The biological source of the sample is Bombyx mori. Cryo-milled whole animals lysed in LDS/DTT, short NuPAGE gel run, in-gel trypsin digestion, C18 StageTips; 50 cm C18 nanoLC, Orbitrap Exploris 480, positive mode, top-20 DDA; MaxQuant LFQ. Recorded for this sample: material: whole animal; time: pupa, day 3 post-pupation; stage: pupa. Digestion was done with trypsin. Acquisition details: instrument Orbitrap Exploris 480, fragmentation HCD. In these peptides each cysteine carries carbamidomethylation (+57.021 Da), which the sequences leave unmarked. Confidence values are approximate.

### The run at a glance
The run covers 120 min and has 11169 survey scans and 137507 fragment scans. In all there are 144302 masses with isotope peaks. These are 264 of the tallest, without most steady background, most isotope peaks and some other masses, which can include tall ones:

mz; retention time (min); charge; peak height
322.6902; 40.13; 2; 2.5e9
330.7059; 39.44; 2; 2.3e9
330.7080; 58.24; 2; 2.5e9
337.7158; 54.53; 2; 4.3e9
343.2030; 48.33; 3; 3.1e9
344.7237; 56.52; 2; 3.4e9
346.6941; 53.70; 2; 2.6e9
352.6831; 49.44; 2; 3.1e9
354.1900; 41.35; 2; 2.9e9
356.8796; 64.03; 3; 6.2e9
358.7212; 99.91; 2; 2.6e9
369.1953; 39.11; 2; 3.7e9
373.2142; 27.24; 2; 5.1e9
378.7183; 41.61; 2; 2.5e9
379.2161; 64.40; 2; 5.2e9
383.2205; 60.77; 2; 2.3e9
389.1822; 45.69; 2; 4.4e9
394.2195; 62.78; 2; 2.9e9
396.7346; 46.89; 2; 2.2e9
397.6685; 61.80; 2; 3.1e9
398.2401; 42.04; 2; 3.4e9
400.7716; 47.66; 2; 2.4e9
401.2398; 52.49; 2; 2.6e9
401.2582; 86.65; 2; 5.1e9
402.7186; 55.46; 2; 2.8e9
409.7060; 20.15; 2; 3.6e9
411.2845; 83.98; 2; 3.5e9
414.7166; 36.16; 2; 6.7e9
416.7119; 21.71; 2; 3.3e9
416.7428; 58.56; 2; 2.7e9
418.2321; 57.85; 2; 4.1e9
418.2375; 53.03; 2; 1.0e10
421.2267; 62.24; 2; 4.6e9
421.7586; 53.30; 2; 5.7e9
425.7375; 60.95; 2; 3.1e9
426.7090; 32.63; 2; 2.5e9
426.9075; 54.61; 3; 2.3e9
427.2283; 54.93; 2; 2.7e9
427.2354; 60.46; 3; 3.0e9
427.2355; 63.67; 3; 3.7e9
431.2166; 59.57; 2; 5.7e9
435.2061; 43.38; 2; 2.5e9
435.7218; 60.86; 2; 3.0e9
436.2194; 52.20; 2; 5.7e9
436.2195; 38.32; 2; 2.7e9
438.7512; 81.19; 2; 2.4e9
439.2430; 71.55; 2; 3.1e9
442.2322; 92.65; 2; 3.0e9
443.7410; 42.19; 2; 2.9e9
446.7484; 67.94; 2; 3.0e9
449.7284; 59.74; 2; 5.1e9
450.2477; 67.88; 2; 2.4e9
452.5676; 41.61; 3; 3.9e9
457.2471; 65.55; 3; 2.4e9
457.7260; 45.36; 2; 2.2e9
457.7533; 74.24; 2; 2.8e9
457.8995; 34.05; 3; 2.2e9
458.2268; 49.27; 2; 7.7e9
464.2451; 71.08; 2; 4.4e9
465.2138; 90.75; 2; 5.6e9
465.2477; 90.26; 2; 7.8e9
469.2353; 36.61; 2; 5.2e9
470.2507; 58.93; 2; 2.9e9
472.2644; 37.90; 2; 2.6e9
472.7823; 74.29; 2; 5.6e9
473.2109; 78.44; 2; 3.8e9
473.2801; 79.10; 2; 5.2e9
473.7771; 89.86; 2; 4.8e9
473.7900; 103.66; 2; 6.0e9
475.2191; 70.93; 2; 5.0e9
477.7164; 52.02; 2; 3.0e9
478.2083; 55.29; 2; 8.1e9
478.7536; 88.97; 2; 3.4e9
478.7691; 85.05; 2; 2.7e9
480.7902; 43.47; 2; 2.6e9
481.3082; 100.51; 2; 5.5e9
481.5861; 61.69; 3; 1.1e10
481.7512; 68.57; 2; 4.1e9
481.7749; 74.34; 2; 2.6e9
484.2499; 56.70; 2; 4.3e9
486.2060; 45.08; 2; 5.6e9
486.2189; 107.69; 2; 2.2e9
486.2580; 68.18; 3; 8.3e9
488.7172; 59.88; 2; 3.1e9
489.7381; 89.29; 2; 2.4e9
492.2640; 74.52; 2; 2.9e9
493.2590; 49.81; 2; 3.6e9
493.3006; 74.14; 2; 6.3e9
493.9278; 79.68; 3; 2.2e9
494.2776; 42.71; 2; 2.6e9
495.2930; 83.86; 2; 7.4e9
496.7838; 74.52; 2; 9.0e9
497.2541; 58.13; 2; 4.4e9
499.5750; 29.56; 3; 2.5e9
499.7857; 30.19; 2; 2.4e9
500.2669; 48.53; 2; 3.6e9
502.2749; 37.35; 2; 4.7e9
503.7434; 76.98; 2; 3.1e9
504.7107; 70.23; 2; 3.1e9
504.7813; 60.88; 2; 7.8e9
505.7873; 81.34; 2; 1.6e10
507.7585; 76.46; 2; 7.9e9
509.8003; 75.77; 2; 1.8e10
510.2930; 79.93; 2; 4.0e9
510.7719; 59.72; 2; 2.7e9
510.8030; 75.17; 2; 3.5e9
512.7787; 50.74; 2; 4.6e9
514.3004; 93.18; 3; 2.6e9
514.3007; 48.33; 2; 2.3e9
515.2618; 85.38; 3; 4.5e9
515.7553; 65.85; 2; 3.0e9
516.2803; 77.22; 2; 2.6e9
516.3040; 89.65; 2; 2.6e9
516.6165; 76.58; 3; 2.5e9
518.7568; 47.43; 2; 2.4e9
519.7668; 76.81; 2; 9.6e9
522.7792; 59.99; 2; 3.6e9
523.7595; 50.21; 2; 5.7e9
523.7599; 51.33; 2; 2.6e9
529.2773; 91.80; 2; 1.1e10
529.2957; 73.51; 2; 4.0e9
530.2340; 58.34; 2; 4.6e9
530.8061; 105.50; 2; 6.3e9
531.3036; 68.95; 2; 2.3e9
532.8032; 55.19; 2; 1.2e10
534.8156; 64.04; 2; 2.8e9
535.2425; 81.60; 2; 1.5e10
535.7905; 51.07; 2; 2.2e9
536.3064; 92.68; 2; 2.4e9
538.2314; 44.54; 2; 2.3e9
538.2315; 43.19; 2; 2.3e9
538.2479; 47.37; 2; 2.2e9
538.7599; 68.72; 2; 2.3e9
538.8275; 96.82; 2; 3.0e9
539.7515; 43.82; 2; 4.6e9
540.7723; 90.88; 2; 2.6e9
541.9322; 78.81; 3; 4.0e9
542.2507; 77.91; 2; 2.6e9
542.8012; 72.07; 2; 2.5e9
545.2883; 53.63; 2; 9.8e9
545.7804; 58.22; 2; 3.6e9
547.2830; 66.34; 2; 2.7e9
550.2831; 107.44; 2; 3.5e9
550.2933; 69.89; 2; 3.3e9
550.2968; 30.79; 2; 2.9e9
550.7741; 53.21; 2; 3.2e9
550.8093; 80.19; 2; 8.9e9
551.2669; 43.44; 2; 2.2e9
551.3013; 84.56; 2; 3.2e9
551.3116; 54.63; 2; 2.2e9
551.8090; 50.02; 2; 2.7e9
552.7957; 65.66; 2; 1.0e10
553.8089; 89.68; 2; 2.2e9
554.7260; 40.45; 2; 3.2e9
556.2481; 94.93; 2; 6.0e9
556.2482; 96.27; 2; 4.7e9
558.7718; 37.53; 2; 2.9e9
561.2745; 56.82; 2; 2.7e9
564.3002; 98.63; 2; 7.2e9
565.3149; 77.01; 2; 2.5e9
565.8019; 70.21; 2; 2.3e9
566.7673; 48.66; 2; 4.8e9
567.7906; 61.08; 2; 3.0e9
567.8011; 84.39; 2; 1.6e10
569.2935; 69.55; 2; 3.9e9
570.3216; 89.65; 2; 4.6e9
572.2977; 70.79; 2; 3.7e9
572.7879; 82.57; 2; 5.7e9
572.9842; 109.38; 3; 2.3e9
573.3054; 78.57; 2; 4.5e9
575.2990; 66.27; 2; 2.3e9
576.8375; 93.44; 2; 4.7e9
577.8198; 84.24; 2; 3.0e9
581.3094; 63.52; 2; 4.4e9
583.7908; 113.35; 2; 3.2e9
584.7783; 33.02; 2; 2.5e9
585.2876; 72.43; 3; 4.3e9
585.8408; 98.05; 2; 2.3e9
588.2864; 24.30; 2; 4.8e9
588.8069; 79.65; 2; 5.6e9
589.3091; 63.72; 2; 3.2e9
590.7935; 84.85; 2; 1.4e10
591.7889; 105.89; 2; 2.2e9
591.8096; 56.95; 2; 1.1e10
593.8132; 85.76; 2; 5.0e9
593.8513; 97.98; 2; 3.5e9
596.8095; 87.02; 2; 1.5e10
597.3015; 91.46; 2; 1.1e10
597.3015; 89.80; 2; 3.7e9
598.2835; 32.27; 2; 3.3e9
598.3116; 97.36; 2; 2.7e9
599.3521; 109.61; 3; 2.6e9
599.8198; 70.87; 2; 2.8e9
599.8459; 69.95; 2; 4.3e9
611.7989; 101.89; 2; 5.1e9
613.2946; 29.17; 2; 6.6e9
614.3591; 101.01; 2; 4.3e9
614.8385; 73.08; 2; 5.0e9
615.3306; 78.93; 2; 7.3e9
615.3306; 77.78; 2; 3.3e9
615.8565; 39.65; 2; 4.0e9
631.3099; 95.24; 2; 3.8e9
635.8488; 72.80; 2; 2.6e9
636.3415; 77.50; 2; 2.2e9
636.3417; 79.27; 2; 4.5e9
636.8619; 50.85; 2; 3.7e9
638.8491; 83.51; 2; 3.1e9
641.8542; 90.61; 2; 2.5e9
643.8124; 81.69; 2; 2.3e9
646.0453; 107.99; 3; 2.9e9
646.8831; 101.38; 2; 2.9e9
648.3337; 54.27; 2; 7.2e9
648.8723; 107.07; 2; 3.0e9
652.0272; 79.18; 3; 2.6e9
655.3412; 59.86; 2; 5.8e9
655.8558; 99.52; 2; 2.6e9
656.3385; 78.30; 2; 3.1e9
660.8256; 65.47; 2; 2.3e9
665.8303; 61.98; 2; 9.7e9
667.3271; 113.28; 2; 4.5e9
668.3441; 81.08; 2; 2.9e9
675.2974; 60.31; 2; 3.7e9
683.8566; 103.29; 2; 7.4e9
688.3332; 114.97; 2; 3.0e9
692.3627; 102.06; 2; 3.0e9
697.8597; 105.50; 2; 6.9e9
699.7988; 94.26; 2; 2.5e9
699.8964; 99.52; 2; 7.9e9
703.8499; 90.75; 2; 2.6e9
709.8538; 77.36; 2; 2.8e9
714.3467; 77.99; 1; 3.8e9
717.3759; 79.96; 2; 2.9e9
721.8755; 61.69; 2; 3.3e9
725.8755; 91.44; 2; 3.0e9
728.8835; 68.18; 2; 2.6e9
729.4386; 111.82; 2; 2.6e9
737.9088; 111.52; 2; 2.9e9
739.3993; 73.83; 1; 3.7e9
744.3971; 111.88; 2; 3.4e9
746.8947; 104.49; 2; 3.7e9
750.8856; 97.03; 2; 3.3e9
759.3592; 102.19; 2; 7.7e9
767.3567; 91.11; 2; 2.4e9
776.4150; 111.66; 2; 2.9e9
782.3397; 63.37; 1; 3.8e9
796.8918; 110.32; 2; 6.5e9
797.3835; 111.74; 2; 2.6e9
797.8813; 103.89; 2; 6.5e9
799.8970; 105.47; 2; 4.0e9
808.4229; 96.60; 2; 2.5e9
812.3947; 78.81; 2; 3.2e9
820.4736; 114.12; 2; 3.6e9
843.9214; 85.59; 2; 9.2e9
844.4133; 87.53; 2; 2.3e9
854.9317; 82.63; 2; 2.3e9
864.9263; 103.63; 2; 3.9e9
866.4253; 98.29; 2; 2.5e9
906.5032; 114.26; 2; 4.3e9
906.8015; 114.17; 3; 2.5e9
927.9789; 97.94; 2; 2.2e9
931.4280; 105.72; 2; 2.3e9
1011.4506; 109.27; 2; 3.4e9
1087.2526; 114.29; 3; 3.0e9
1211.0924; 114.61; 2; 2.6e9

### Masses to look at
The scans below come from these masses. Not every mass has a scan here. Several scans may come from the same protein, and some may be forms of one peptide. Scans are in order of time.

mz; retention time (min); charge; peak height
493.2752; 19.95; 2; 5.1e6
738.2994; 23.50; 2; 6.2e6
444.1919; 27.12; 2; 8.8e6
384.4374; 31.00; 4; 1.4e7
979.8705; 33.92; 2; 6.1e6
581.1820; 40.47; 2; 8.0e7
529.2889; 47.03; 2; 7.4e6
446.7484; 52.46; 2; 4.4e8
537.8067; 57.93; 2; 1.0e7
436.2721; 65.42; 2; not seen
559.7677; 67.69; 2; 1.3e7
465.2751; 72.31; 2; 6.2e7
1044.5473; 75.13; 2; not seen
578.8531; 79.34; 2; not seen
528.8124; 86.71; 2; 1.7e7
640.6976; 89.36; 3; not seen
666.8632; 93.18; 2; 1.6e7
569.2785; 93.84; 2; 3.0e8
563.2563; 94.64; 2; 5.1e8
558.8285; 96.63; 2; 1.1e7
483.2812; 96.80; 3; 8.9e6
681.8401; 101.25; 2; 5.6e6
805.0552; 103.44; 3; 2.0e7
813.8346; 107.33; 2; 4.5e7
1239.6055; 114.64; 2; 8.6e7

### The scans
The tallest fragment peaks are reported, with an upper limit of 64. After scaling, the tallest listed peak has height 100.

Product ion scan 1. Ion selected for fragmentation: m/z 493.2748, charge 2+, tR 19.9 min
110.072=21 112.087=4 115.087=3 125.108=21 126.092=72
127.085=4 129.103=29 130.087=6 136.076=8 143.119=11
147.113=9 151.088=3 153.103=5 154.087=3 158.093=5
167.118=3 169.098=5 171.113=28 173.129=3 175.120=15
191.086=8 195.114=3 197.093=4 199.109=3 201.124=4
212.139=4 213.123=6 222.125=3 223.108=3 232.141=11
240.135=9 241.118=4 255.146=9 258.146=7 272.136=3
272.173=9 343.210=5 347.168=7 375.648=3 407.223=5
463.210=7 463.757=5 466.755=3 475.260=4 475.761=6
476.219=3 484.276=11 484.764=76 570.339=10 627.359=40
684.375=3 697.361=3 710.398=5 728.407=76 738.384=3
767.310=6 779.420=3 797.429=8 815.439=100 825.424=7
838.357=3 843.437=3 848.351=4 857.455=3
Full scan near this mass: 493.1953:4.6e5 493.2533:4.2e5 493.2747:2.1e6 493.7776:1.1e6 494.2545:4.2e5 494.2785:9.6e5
Interpreted peaks: none
Assignment: unknown

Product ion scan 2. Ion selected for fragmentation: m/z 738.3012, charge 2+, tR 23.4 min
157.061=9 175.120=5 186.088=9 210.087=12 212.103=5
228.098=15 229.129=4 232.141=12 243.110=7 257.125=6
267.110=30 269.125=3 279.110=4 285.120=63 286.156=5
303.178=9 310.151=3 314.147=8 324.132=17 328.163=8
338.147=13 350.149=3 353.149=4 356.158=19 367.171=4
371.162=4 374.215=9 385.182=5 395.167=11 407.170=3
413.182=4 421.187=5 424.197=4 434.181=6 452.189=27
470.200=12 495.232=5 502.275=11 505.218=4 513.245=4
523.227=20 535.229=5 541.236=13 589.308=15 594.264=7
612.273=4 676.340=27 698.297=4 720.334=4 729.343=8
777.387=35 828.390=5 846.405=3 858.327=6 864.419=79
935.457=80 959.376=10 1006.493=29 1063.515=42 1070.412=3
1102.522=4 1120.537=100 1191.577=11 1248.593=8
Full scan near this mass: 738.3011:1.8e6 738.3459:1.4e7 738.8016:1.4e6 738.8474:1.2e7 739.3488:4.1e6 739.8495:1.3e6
Interpreted peaks: y3 +CNK (421.187); y4 +N (535.229); y5 +Y (698.297); y6 +C (858.327); y7 +T (959.376); y8-NH3 (1070.412); b4-H2O (371.162)
Assignment: ESATQTCYNCNK [0.90]
From: CCHC-type domain-containing protein (692655, A0A8R2G7H9)

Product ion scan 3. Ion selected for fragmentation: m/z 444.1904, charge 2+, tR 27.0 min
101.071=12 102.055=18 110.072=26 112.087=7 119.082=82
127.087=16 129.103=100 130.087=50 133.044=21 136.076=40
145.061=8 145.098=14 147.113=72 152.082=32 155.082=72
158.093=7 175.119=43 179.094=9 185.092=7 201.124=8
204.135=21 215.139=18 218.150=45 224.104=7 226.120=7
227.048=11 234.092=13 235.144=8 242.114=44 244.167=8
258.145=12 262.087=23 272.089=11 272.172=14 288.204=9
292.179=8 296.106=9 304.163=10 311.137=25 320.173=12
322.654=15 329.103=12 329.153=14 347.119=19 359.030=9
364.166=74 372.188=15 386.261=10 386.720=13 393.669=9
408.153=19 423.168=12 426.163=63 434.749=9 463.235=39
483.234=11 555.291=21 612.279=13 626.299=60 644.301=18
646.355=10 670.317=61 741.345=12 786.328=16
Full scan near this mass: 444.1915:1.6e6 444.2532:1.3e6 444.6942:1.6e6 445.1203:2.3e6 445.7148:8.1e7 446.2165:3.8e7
Interpreted peaks: y1 +K (147.113); y2 +G (204.135); y3 +C (364.166); y4 +V (463.235); y5 +Y (626.299); y6 +C (786.328); y6 2+ (393.669); b2 +TC (262.087); y1-H2O (129.103); y1-NH3 (130.087); a2 (234.092); internal CYV (423.168); imm. C(cam) (133.044); imm. Y (136.076)
Assignment: TCYVCGK [0.99]
From: CCHC-type domain-containing protein (692655, A0A8R2G7H9)

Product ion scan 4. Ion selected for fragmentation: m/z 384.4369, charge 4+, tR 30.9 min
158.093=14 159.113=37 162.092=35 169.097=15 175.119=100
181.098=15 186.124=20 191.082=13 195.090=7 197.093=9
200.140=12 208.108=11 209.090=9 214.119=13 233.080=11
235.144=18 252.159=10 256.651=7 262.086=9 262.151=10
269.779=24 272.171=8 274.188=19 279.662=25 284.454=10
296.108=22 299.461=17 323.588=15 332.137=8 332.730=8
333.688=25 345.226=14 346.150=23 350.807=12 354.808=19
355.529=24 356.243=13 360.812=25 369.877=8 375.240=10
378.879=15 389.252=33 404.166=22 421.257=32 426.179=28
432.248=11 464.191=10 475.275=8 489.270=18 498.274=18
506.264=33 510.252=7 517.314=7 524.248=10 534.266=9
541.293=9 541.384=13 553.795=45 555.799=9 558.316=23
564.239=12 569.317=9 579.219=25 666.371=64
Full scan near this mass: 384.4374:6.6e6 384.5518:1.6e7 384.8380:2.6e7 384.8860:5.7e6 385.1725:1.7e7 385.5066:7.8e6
Interpreted peaks: y1 +R (175.119); y2 +S (262.151); y3 +I (375.240); y4 2+ +H (256.651); y5 +G (569.317); y6 +P (666.371); y6 2+ (333.688); y9 2+ +CGK (506.264); y10 2+ +V (555.799); b2 +TC (262.086); y1-NH3 (158.093); b7-H2O 2+ (426.179)
Assignment: TCYVCGKPGHISR [0.99]
From: CCHC-type domain-containing protein (692655, A0A8R2G7H9)

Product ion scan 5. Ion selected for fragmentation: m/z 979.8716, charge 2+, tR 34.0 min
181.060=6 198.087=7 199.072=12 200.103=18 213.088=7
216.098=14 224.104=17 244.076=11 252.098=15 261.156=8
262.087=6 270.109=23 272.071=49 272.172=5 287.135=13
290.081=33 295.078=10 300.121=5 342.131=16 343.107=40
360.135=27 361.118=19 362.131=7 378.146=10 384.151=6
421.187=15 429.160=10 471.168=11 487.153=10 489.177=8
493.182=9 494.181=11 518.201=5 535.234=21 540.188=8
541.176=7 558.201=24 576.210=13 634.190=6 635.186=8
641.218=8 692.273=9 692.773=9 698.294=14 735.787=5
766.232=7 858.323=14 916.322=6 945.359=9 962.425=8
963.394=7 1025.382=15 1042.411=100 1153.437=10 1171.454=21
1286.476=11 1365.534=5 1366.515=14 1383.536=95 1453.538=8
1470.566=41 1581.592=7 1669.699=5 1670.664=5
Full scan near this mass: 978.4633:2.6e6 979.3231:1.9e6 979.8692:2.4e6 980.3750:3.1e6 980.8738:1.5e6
Interpreted peaks: y2 +NK (261.156); y3 +C (421.187); y4 +N (535.234); y5 +Y (698.294); y6 +C (858.323); y7 +S (945.359); y8 +P (1042.411); y9 +E (1171.454); y10 +D (1286.476); y11 +P (1383.536); y11 2+ (692.273); y12 +S (1470.566); y12 2+ (735.787); b2 +EC (290.081); b3 +A (361.118); b4 +Q (489.177); b5 +S (576.210); y4-NH3 (518.201); y8-NH3 (1025.382); y9-H2O (1153.437); y11-H2O (1365.534); y11-NH3 (1366.515); y12-NH3 (1453.538); y13-NH3 (1581.592); b2-H2O (272.071); b3-H2O (343.107); b4-H2O (471.168); b5-H2O (558.201); a2 (262.087); internal QS-H2O (198.087); internal AQ (200.103); internal PD (213.088); internal QS (216.098); internal AQS (287.135); internal SPD (300.121); internal PDE (342.131); internal CAQ (360.135); internal SPDE (429.160); y11 2+ M+1 (692.773)
Assignment: ECAQSPDEPSCYNCNK [0.99]
From: CCHC-type domain-containing protein (692655, A0A8R2G7H9)

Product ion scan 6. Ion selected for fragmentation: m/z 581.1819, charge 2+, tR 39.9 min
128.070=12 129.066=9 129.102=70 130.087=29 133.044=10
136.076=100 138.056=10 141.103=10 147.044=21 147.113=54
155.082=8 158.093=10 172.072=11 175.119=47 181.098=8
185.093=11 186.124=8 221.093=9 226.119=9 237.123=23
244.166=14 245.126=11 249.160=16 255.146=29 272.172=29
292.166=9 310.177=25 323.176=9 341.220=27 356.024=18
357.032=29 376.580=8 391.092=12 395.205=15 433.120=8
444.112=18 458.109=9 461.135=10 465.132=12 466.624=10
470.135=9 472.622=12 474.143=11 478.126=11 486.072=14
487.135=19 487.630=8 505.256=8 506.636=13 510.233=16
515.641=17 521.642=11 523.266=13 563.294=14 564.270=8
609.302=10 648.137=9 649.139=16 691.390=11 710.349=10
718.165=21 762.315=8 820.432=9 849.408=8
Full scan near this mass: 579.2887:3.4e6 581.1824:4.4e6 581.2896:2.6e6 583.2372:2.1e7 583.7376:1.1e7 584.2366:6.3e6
Interpreted peaks: none
Assignment: unassigned

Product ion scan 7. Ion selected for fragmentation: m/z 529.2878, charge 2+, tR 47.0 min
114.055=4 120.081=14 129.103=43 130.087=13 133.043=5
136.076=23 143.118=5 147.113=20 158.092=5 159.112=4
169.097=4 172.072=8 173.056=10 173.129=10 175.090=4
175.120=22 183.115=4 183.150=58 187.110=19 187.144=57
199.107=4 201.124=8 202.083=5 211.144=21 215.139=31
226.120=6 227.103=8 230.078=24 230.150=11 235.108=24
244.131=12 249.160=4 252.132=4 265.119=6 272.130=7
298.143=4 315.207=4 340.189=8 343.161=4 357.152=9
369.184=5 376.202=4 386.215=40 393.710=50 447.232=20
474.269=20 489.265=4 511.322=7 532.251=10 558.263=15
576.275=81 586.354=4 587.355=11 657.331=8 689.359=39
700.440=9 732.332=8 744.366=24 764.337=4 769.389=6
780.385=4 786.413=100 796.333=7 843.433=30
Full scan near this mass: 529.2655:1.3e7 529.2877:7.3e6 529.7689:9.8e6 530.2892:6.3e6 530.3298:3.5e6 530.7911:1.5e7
Interpreted peaks: y1 +R (175.120); y3 +PN (386.215); y5 +GD (558.263); y6 +V (657.331); y7 +S (744.366); y8 +V (843.433); b2 +TI (215.139); y1-NH3 (158.092); a2 (187.144); internal SVG-H2O (226.120); internal SVG (244.131)
Assignment: TIVSVGDPNR [0.90]
From: non-specific serine/threonine protein kinase (A0A8R2M2I3)

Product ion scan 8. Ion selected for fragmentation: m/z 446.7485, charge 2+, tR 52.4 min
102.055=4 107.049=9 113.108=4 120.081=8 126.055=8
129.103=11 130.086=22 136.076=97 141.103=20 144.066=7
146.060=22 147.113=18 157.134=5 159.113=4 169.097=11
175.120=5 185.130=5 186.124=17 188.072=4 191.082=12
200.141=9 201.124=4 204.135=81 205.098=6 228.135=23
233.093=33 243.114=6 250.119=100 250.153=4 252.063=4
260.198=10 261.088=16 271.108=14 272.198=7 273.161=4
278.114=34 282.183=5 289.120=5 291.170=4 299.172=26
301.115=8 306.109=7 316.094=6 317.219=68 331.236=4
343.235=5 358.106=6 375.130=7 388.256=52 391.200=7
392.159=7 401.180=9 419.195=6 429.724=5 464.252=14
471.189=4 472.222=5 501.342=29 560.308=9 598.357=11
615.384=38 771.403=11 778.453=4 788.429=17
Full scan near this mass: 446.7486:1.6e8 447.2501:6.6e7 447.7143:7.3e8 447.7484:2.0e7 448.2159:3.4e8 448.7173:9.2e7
Interpreted peaks: y1 +K (147.113); y2 +I (260.198); y5 +LQN (615.384); y6 +Y (778.453); b2 +NY (278.114); b3 +L (391.200); y1-H2O (129.103); y1-NH3 (130.086); y5-NH3 (598.357); b2-NH3 (261.088); a2 (250.119); imm. Y (136.076)
Assignment: NYLQNIK [0.60]
From: Uncharacterized protein (A0A8R2ALX4), if the peptide is right

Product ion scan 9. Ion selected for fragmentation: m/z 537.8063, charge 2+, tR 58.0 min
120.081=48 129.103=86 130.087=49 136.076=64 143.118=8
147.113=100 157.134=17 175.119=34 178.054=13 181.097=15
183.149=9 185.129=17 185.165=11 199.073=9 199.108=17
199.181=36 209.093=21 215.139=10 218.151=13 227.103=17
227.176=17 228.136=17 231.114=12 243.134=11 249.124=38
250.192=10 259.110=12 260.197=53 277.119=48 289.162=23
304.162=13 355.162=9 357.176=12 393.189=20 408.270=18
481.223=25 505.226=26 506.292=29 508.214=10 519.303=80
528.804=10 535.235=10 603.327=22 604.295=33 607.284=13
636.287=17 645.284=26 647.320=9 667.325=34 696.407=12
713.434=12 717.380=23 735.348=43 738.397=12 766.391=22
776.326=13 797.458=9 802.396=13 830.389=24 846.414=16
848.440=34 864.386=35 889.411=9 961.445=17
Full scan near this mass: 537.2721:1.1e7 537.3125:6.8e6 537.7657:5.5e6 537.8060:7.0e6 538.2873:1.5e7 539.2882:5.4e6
Interpreted peaks: y1 +K (147.113); y5 (535.235); y6 +T (636.287); y7 +V (735.348); y8 +L (848.440); b2 +II (227.176); y1-H2O (129.103); y1-NH3 (130.087); a2 (199.181); prec-H2O 2+ (528.804)
Assignment: IILVTSEGDK [0.90]
From: UBC core domain-containing protein (100862752, A0A8R2R6E7)

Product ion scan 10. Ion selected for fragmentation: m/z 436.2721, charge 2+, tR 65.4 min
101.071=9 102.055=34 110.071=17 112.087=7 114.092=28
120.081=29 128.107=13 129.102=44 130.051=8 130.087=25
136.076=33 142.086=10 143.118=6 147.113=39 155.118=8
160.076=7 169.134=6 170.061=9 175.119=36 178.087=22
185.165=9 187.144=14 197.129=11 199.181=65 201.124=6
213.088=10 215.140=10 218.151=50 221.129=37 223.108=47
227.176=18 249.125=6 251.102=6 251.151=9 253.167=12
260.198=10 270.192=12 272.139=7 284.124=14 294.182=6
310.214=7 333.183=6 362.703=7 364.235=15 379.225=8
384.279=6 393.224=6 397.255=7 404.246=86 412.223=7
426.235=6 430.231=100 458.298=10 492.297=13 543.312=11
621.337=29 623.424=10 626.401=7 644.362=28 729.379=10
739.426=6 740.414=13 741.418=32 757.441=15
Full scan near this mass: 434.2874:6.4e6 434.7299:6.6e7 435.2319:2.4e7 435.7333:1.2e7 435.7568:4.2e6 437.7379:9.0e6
Interpreted peaks: y1 +K (147.113); y2 +A (218.151); y4 +PD (430.231); y5 +I (543.312); y6 +T (644.362); y7 +L (757.441); y7 2+ (379.225); b2 +LL (227.176); y1-H2O (129.102); y1-NH3 (130.087); y2-NH3 (201.124); y4-H2O (412.223); y7-NH3 (740.414); b3-H2O (310.214); a2 (199.181); internal PDA (284.124); y7-NH3 M+1 (741.418)
Assignment: LLTIPDAK selected as M+1 [0.90]
From: Saccharopine dehydrogenase (NAD(+), L-glutamate-forming) (A0A8R1WK16)

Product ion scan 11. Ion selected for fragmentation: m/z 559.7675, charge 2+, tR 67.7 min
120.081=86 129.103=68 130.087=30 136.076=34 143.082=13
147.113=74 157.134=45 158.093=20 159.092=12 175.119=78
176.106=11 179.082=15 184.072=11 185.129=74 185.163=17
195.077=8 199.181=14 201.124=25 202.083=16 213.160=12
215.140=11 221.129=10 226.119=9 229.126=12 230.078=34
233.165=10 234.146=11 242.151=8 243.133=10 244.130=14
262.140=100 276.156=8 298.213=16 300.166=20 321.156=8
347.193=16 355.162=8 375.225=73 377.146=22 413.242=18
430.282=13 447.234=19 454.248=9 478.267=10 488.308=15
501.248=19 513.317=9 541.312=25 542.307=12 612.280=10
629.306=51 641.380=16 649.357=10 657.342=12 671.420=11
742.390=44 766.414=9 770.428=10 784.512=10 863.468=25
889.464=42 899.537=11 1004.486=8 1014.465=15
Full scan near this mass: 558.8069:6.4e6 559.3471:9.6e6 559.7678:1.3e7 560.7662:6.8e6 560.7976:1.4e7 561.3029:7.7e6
Interpreted peaks: y1 +R (175.119); y3 +YY (501.248); y4 +Q (629.306); y5 +I (742.390); y6 +F (889.464); y7 +D (1004.486); b2 +ND (230.078); b3 +F (377.146); y1-NH3 (158.093); y2-NH3 (321.156); y4-NH3 (612.280); a2 (202.083); imm. F (120.081); imm. Y (136.076)
Assignment: NDFIQYYR [0.99]
From: Exocyst complex component (A0A8R1WL34)

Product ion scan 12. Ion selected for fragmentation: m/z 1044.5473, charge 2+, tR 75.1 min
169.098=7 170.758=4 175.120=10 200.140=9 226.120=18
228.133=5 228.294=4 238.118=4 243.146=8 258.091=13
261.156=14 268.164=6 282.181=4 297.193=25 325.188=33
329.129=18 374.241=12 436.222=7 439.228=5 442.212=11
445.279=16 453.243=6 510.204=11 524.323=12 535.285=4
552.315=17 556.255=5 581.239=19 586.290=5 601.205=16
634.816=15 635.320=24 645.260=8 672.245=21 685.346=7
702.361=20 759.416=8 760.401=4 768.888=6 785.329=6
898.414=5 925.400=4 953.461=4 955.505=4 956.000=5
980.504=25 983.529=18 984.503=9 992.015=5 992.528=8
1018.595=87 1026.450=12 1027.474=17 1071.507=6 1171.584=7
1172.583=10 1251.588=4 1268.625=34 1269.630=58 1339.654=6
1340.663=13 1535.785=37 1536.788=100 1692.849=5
Interpreted peaks: y1 +R (175.120); y11 (1171.584); y11 2+ (586.290); y12 +P (1268.625); y12 2+ (634.816); y13 +A (1339.654); y15 +PV (1535.785); b2 +NL (228.133); b3 +P (325.188); b5 +AG (453.243); b6 +V (552.315); y12-NH3 (1251.588); b5-NH3 (436.222); b6-NH3 (535.285); a2 (200.140); a3 (297.193); a6 (524.323); internal PAG (226.120); internal PVA (268.164); internal LPA (282.181); y12 2+ M+1 (635.320); y11 M+1 (1172.583); y12 M+1 (1269.630); y13 M+1 (1340.663); y15 M+1 (1536.788)
Assignment: NLPAGVPVAPPPAQTNTETGR selected as M+1 [0.75]
From: non-specific serine/threonine protein kinase (A0A8R2M2I3), if the peptide is right

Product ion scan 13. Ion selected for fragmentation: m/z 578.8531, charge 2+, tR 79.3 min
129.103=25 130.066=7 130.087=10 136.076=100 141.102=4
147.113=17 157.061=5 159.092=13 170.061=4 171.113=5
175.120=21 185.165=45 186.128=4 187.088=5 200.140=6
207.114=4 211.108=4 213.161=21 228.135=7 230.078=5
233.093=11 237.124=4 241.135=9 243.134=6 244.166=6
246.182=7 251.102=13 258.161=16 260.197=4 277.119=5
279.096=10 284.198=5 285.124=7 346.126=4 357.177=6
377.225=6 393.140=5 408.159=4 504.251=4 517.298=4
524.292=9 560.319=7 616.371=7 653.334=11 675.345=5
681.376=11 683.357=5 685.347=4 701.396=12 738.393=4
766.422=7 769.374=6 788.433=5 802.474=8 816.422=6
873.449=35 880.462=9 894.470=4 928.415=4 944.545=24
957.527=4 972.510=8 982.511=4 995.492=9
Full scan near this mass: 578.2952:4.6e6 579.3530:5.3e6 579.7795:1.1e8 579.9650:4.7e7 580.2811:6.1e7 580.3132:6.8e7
Interpreted peaks: y1 +K (147.113); y2 +L (260.197); y4 +QE (517.298); y5 +V (616.371); y7 +SV (802.474); y9 +AA (944.545); b2 +LV (213.161); b3 +A (284.198); y1-H2O (129.103); y1-NH3 (130.087); a2 (185.165); internal VQE (357.177)
Assignment: LVAASVVQELK [0.90]
From: UBC core domain-containing protein (100862752, A0A8R2R6E7)
Apparently also in the isolation window: YDNIEFMVK (2+, m/z 579.78): y2 (246.182); b2 (279.096); y3 (377.225); b3 (393.140); y4 (524.292); y5 (653.334); y6 (766.422); y7 (880.462); y8 (995.492)

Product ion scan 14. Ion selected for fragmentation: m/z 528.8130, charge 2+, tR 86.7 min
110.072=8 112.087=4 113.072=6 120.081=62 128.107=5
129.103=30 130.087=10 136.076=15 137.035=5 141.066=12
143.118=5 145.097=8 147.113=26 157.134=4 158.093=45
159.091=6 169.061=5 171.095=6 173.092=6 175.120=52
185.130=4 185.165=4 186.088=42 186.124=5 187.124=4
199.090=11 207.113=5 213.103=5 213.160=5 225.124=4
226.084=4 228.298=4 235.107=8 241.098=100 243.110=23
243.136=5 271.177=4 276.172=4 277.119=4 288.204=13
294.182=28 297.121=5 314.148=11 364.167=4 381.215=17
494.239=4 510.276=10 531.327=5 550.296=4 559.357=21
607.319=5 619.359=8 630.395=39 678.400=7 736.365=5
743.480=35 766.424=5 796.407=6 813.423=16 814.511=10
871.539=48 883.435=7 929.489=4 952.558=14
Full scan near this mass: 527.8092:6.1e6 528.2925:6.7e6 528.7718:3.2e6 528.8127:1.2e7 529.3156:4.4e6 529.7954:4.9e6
Interpreted peaks: y1 +R (175.120); y5 (559.357); y6 +A (630.395); y7 +L (743.480); y8 +A (814.511); y9 +G (871.539); b2 +NA (186.088); b3 +G (243.110); b4 +A (314.148); y5-H2O 2+ (271.177); b2-NH3 (169.061); b3-NH3 (226.084); b4-NH3 (297.121); a2 (158.093); imm. R-NH3 (112.087)
Assignment: NAGALASLLAR [0.90] / NAGALASLALR [0.05]
The peaks leave doubt about the order of one residue pair.
From: UBC core domain-containing protein (100862752, A0A8R2R6E7)

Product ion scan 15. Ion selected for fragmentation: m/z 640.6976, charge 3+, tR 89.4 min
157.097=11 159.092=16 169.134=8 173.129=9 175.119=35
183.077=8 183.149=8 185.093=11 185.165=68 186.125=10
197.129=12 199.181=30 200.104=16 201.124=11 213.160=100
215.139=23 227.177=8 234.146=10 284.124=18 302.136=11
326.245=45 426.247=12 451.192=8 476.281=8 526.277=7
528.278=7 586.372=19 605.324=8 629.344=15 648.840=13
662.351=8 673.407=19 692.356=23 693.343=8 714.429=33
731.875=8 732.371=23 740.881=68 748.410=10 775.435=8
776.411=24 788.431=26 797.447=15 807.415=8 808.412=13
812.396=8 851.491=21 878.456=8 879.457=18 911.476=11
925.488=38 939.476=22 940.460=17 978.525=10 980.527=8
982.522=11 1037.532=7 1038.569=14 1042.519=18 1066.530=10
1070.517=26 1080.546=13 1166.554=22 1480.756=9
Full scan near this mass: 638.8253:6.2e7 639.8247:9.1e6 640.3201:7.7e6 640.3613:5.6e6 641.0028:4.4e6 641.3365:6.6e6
Interpreted peaks: y1 +R (175.119); y5 (586.372); y6 +S (673.407); y7 +D (788.431); y8 +H (925.488); y9 +L (1038.569); y11 2+ +GN (605.324); y12 2+ +S (648.840); y13 2+ +S (692.356); y14 +P (1480.756); y14 2+ (740.881); b2 +LV (213.160); b3 +L (326.245); y14-H2O 2+ (731.875); y14-NH3 2+ (732.371); a2 (185.165); internal PS-CO (157.097); internal SI-CO (173.129); internal PS (185.093); internal LI-CO (199.181); internal SI (201.124); internal LI (227.177)
Assignment: LVLIPSSGNLHDSIQGIR selected as M+1 [0.99]
From: Exocyst complex component (A0A8R1WL34)

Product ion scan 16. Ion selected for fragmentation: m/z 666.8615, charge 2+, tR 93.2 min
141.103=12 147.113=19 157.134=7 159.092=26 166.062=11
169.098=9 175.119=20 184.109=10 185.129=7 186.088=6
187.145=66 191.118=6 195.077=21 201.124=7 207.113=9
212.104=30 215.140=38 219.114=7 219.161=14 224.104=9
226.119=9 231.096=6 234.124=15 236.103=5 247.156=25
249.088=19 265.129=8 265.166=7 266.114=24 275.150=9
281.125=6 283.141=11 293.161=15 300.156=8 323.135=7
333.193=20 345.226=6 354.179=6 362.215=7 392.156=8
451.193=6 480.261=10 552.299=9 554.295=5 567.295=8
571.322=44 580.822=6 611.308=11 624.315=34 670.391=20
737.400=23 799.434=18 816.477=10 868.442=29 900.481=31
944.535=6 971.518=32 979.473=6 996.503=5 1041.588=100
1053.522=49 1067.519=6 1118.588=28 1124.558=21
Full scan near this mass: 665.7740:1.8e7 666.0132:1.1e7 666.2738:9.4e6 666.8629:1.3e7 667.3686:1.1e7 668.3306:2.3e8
Interpreted peaks: y1 +R (175.119); y3 +LG (345.226); y5 +PE (571.322); y6 +V (670.391); y7 +E (799.434); y8 +T (900.481); y9 +A (971.518); y10 +F (1118.588); b2 +TL (215.140); y5-NH3 (554.295); a2 (187.145); internal ELG (300.156)
Assignment: TLFATEVPELGR [0.99]
From: UBC core domain-containing protein (100862752, A0A8R2R6E7)

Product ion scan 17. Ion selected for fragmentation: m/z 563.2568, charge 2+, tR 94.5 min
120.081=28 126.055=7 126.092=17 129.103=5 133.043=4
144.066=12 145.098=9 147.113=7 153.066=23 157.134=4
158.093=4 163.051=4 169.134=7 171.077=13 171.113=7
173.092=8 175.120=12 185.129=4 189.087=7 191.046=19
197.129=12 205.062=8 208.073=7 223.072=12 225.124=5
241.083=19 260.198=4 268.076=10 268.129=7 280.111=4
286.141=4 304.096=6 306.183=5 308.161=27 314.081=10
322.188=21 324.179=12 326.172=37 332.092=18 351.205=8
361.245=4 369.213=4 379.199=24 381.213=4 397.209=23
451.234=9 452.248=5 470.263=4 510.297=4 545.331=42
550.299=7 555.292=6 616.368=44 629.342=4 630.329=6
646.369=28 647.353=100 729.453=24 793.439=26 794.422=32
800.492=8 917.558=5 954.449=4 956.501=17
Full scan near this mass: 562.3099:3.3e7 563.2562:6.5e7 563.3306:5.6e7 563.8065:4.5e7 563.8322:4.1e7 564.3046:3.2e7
Interpreted peaks: none
Assignment: unassigned

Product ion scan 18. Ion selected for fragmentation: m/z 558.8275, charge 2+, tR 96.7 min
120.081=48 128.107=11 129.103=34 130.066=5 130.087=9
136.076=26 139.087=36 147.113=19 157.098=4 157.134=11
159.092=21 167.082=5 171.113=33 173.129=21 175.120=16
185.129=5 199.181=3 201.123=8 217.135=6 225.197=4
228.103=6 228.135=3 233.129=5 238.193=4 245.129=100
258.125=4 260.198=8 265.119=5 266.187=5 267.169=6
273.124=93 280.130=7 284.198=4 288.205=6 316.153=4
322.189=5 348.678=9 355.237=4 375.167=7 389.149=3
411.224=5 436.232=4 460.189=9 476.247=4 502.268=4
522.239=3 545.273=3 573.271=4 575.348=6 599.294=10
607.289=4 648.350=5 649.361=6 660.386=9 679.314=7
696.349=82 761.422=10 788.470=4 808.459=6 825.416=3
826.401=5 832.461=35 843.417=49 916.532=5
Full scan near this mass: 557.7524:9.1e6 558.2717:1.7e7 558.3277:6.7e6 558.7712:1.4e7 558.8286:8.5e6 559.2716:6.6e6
Interpreted peaks: y1 +K (147.113); y2 +L (260.198); y7 (788.470); y8 +Q (916.532); b2 +SI (201.123); y1-H2O (129.103); y1-NH3 (130.087); a2 (173.129)
Assignment: SIQLNLMGLK [0.40]
From: UBC core domain-containing protein (100862752, A0A8R2R6E7), if the peptide is right

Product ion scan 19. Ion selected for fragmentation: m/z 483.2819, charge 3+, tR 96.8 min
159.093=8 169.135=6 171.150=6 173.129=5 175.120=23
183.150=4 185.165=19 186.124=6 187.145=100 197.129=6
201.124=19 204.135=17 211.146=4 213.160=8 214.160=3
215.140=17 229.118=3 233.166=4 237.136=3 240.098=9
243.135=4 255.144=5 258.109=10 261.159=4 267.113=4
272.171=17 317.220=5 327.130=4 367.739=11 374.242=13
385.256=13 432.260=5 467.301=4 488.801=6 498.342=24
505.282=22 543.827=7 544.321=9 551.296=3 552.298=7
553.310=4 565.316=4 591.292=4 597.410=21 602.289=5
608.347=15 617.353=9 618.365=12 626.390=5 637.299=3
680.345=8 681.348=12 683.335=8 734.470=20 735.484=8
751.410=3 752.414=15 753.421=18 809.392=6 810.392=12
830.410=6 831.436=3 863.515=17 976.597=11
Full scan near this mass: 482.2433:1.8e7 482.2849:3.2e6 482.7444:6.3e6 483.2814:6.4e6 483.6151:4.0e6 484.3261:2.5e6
Interpreted peaks: y1 +R (175.120); y2 +P (272.171); y3 +L (385.256); y4 +L (498.342); y5 +V (597.410); y6 +H (734.470); y6 2+ (367.739); y7 +E (863.515); y7 2+ (432.260); y8 +L (976.597); y8 2+ (488.801); y10 2+ +EQ (617.353); b2 +TL (215.140); y2-NH3 (255.144); y9-H2O 2+ (543.827); y9-NH3 2+ (544.321); y10-H2O 2+ (608.347); b2-H2O (197.129); a2 (187.145); internal LP-CO (183.150); internal VL-CO (185.165); internal LP (211.146); internal VL (213.160); internal HV (237.136); internal EQ-H2O (240.098); internal LE (243.135); internal EQ (258.109)
Assignment: TLEQLEHVLLPR [0.99]
From: Exocyst complex component (A0A8R1WL34)

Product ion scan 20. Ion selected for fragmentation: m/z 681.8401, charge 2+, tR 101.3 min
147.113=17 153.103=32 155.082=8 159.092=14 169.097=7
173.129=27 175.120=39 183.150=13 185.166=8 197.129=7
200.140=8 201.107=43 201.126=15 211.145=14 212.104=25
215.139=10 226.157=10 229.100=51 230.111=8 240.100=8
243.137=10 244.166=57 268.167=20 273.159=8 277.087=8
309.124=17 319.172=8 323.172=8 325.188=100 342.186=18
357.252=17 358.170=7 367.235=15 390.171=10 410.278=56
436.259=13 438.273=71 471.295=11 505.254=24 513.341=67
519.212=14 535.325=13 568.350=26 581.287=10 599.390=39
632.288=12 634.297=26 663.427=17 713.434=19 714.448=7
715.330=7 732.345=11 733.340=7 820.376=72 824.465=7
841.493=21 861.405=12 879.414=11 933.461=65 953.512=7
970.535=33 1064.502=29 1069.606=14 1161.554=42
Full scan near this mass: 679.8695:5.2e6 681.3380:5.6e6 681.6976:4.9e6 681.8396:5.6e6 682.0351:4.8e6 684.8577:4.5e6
Interpreted peaks: y1 +R (175.120); y3 +SG (319.172); y4 +W (505.254); y5 +E (634.297); y6 +W (820.376); y7 +L (933.461); y8 +M (1064.502); y9 +P (1161.554); y9 2+ (581.287); b2 +VT (201.126); a2 (173.129); internal PML (342.186); imm. W (159.092)
Assignment: VTPMLWEWSGR selected as M+1 [0.99]
From: UBC core domain-containing protein (100862752, A0A8R2R6E7)

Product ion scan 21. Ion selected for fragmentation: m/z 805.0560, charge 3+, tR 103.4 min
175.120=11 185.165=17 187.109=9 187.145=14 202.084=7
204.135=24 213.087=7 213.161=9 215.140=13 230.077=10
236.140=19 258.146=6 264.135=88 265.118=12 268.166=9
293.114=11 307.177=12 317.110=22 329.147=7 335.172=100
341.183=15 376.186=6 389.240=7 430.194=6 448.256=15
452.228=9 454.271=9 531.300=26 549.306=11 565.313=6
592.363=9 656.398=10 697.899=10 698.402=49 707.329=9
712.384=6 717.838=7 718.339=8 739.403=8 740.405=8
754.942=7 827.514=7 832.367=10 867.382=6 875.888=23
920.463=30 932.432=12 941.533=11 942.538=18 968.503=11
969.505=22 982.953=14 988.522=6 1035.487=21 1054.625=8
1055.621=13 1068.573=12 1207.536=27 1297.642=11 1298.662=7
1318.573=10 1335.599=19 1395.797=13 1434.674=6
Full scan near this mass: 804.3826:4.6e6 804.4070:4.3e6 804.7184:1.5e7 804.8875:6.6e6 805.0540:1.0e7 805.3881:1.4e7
Interpreted peaks: none
Assignment: unidentified

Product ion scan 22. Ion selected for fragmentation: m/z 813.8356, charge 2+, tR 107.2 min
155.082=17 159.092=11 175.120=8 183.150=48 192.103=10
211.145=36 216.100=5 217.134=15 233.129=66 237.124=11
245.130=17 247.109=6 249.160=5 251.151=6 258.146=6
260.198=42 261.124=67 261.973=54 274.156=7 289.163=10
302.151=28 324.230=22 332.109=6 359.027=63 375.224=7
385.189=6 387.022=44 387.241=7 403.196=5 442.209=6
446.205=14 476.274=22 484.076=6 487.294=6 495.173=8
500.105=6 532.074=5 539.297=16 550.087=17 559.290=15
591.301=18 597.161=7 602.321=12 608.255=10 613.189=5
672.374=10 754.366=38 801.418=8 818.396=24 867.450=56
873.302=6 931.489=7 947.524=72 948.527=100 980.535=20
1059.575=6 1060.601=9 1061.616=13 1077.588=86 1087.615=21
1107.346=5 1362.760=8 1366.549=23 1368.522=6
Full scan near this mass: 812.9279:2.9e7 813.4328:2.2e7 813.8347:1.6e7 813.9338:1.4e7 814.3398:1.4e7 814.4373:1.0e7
Interpreted peaks: none
Assignment: no confident match

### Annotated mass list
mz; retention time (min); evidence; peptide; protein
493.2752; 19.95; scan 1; unknown; -
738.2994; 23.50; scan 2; ESATQTCYNCNK; CCHC-type domain-containing protein (A0A8R2G7H9)
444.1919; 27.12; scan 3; TCYVCGK; CCHC-type domain-containing protein (A0A8R2G7H9)
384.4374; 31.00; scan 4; TCYVCGKPGHISR; CCHC-type domain-containing protein (A0A8R2G7H9)
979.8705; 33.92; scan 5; ECAQSPDEPSCYNCNK; CCHC-type domain-containing protein (A0A8R2G7H9)
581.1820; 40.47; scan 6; unknown; -
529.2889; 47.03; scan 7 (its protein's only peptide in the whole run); TIVSVGDPNR; non-specific serine/threonine protein kinase (A0A8R2M2I3) (rests on one peptide)
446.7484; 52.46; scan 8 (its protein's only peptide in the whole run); NYLQNIK (uncertain); Uncharacterized protein (A0A8R2ALX4), if the peptide is right (rests on one peptide)
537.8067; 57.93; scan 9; IILVTSEGDK; UBC core domain-containing protein (A0A8R2R6E7)
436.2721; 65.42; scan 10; LLTIPDAK selected as M+1; Saccharopine dehydrogenase (NAD(+), L-glutamate-forming) (A0A8R1WK16)
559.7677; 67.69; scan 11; NDFIQYYR; Exocyst complex component (A0A8R1WL34)
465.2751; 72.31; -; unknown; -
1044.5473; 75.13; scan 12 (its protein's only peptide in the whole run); NLPAGVPVAPPPAQTNTETGR selected as M+1 (uncertain); non-specific serine/threonine protein kinase (A0A8R2M2I3), if the peptide is right (rests on one peptide)
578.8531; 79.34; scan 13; LVAASVVQELK; UBC core domain-containing protein (A0A8R2R6E7)
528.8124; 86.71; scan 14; NAGALASLLAR; UBC core domain-containing protein (A0A8R2R6E7)
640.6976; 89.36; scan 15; LVLIPSSGNLHDSIQGIR selected as M+1; Exocyst complex component (A0A8R1WL34)
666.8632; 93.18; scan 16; TLFATEVPELGR; UBC core domain-containing protein (A0A8R2R6E7)
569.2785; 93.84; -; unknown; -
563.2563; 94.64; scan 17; unknown; -
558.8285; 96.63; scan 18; SIQLNLMGLK (only a guess); UBC core domain-containing protein (A0A8R2R6E7), if the peptide is right
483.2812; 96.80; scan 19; TLEQLEHVLLPR; Exocyst complex component (A0A8R1WL34)
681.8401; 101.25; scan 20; VTPMLWEWSGR selected as M+1; UBC core domain-containing protein (A0A8R2R6E7)
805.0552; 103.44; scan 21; unknown; -
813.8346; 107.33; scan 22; unknown; -
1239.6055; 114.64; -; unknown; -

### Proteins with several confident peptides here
- Scans 2, 3, 4 and 5: 4 peptides of CCHC-type domain-containing protein (692655, A0A8R2G7H9). These scans cover residues 80-95, 109-120 and 134-146 of its 153 residues.
- Scans 9, 13, 14, 16 and 20: 5 peptides of UBC core domain-containing protein (100862752, A0A8R2R6E7). These scans cover residues 179-189, 1281-1290, 1383-1394 and 1833-1854 of its 4397 residues. Scan 18 may belong here too.
- Scans 11, 15 and 19: 3 peptides of Exocyst complex component (A0A8R1WL34). These scans cover residues 144-155, 259-266 and 275-292 of its 756 residues.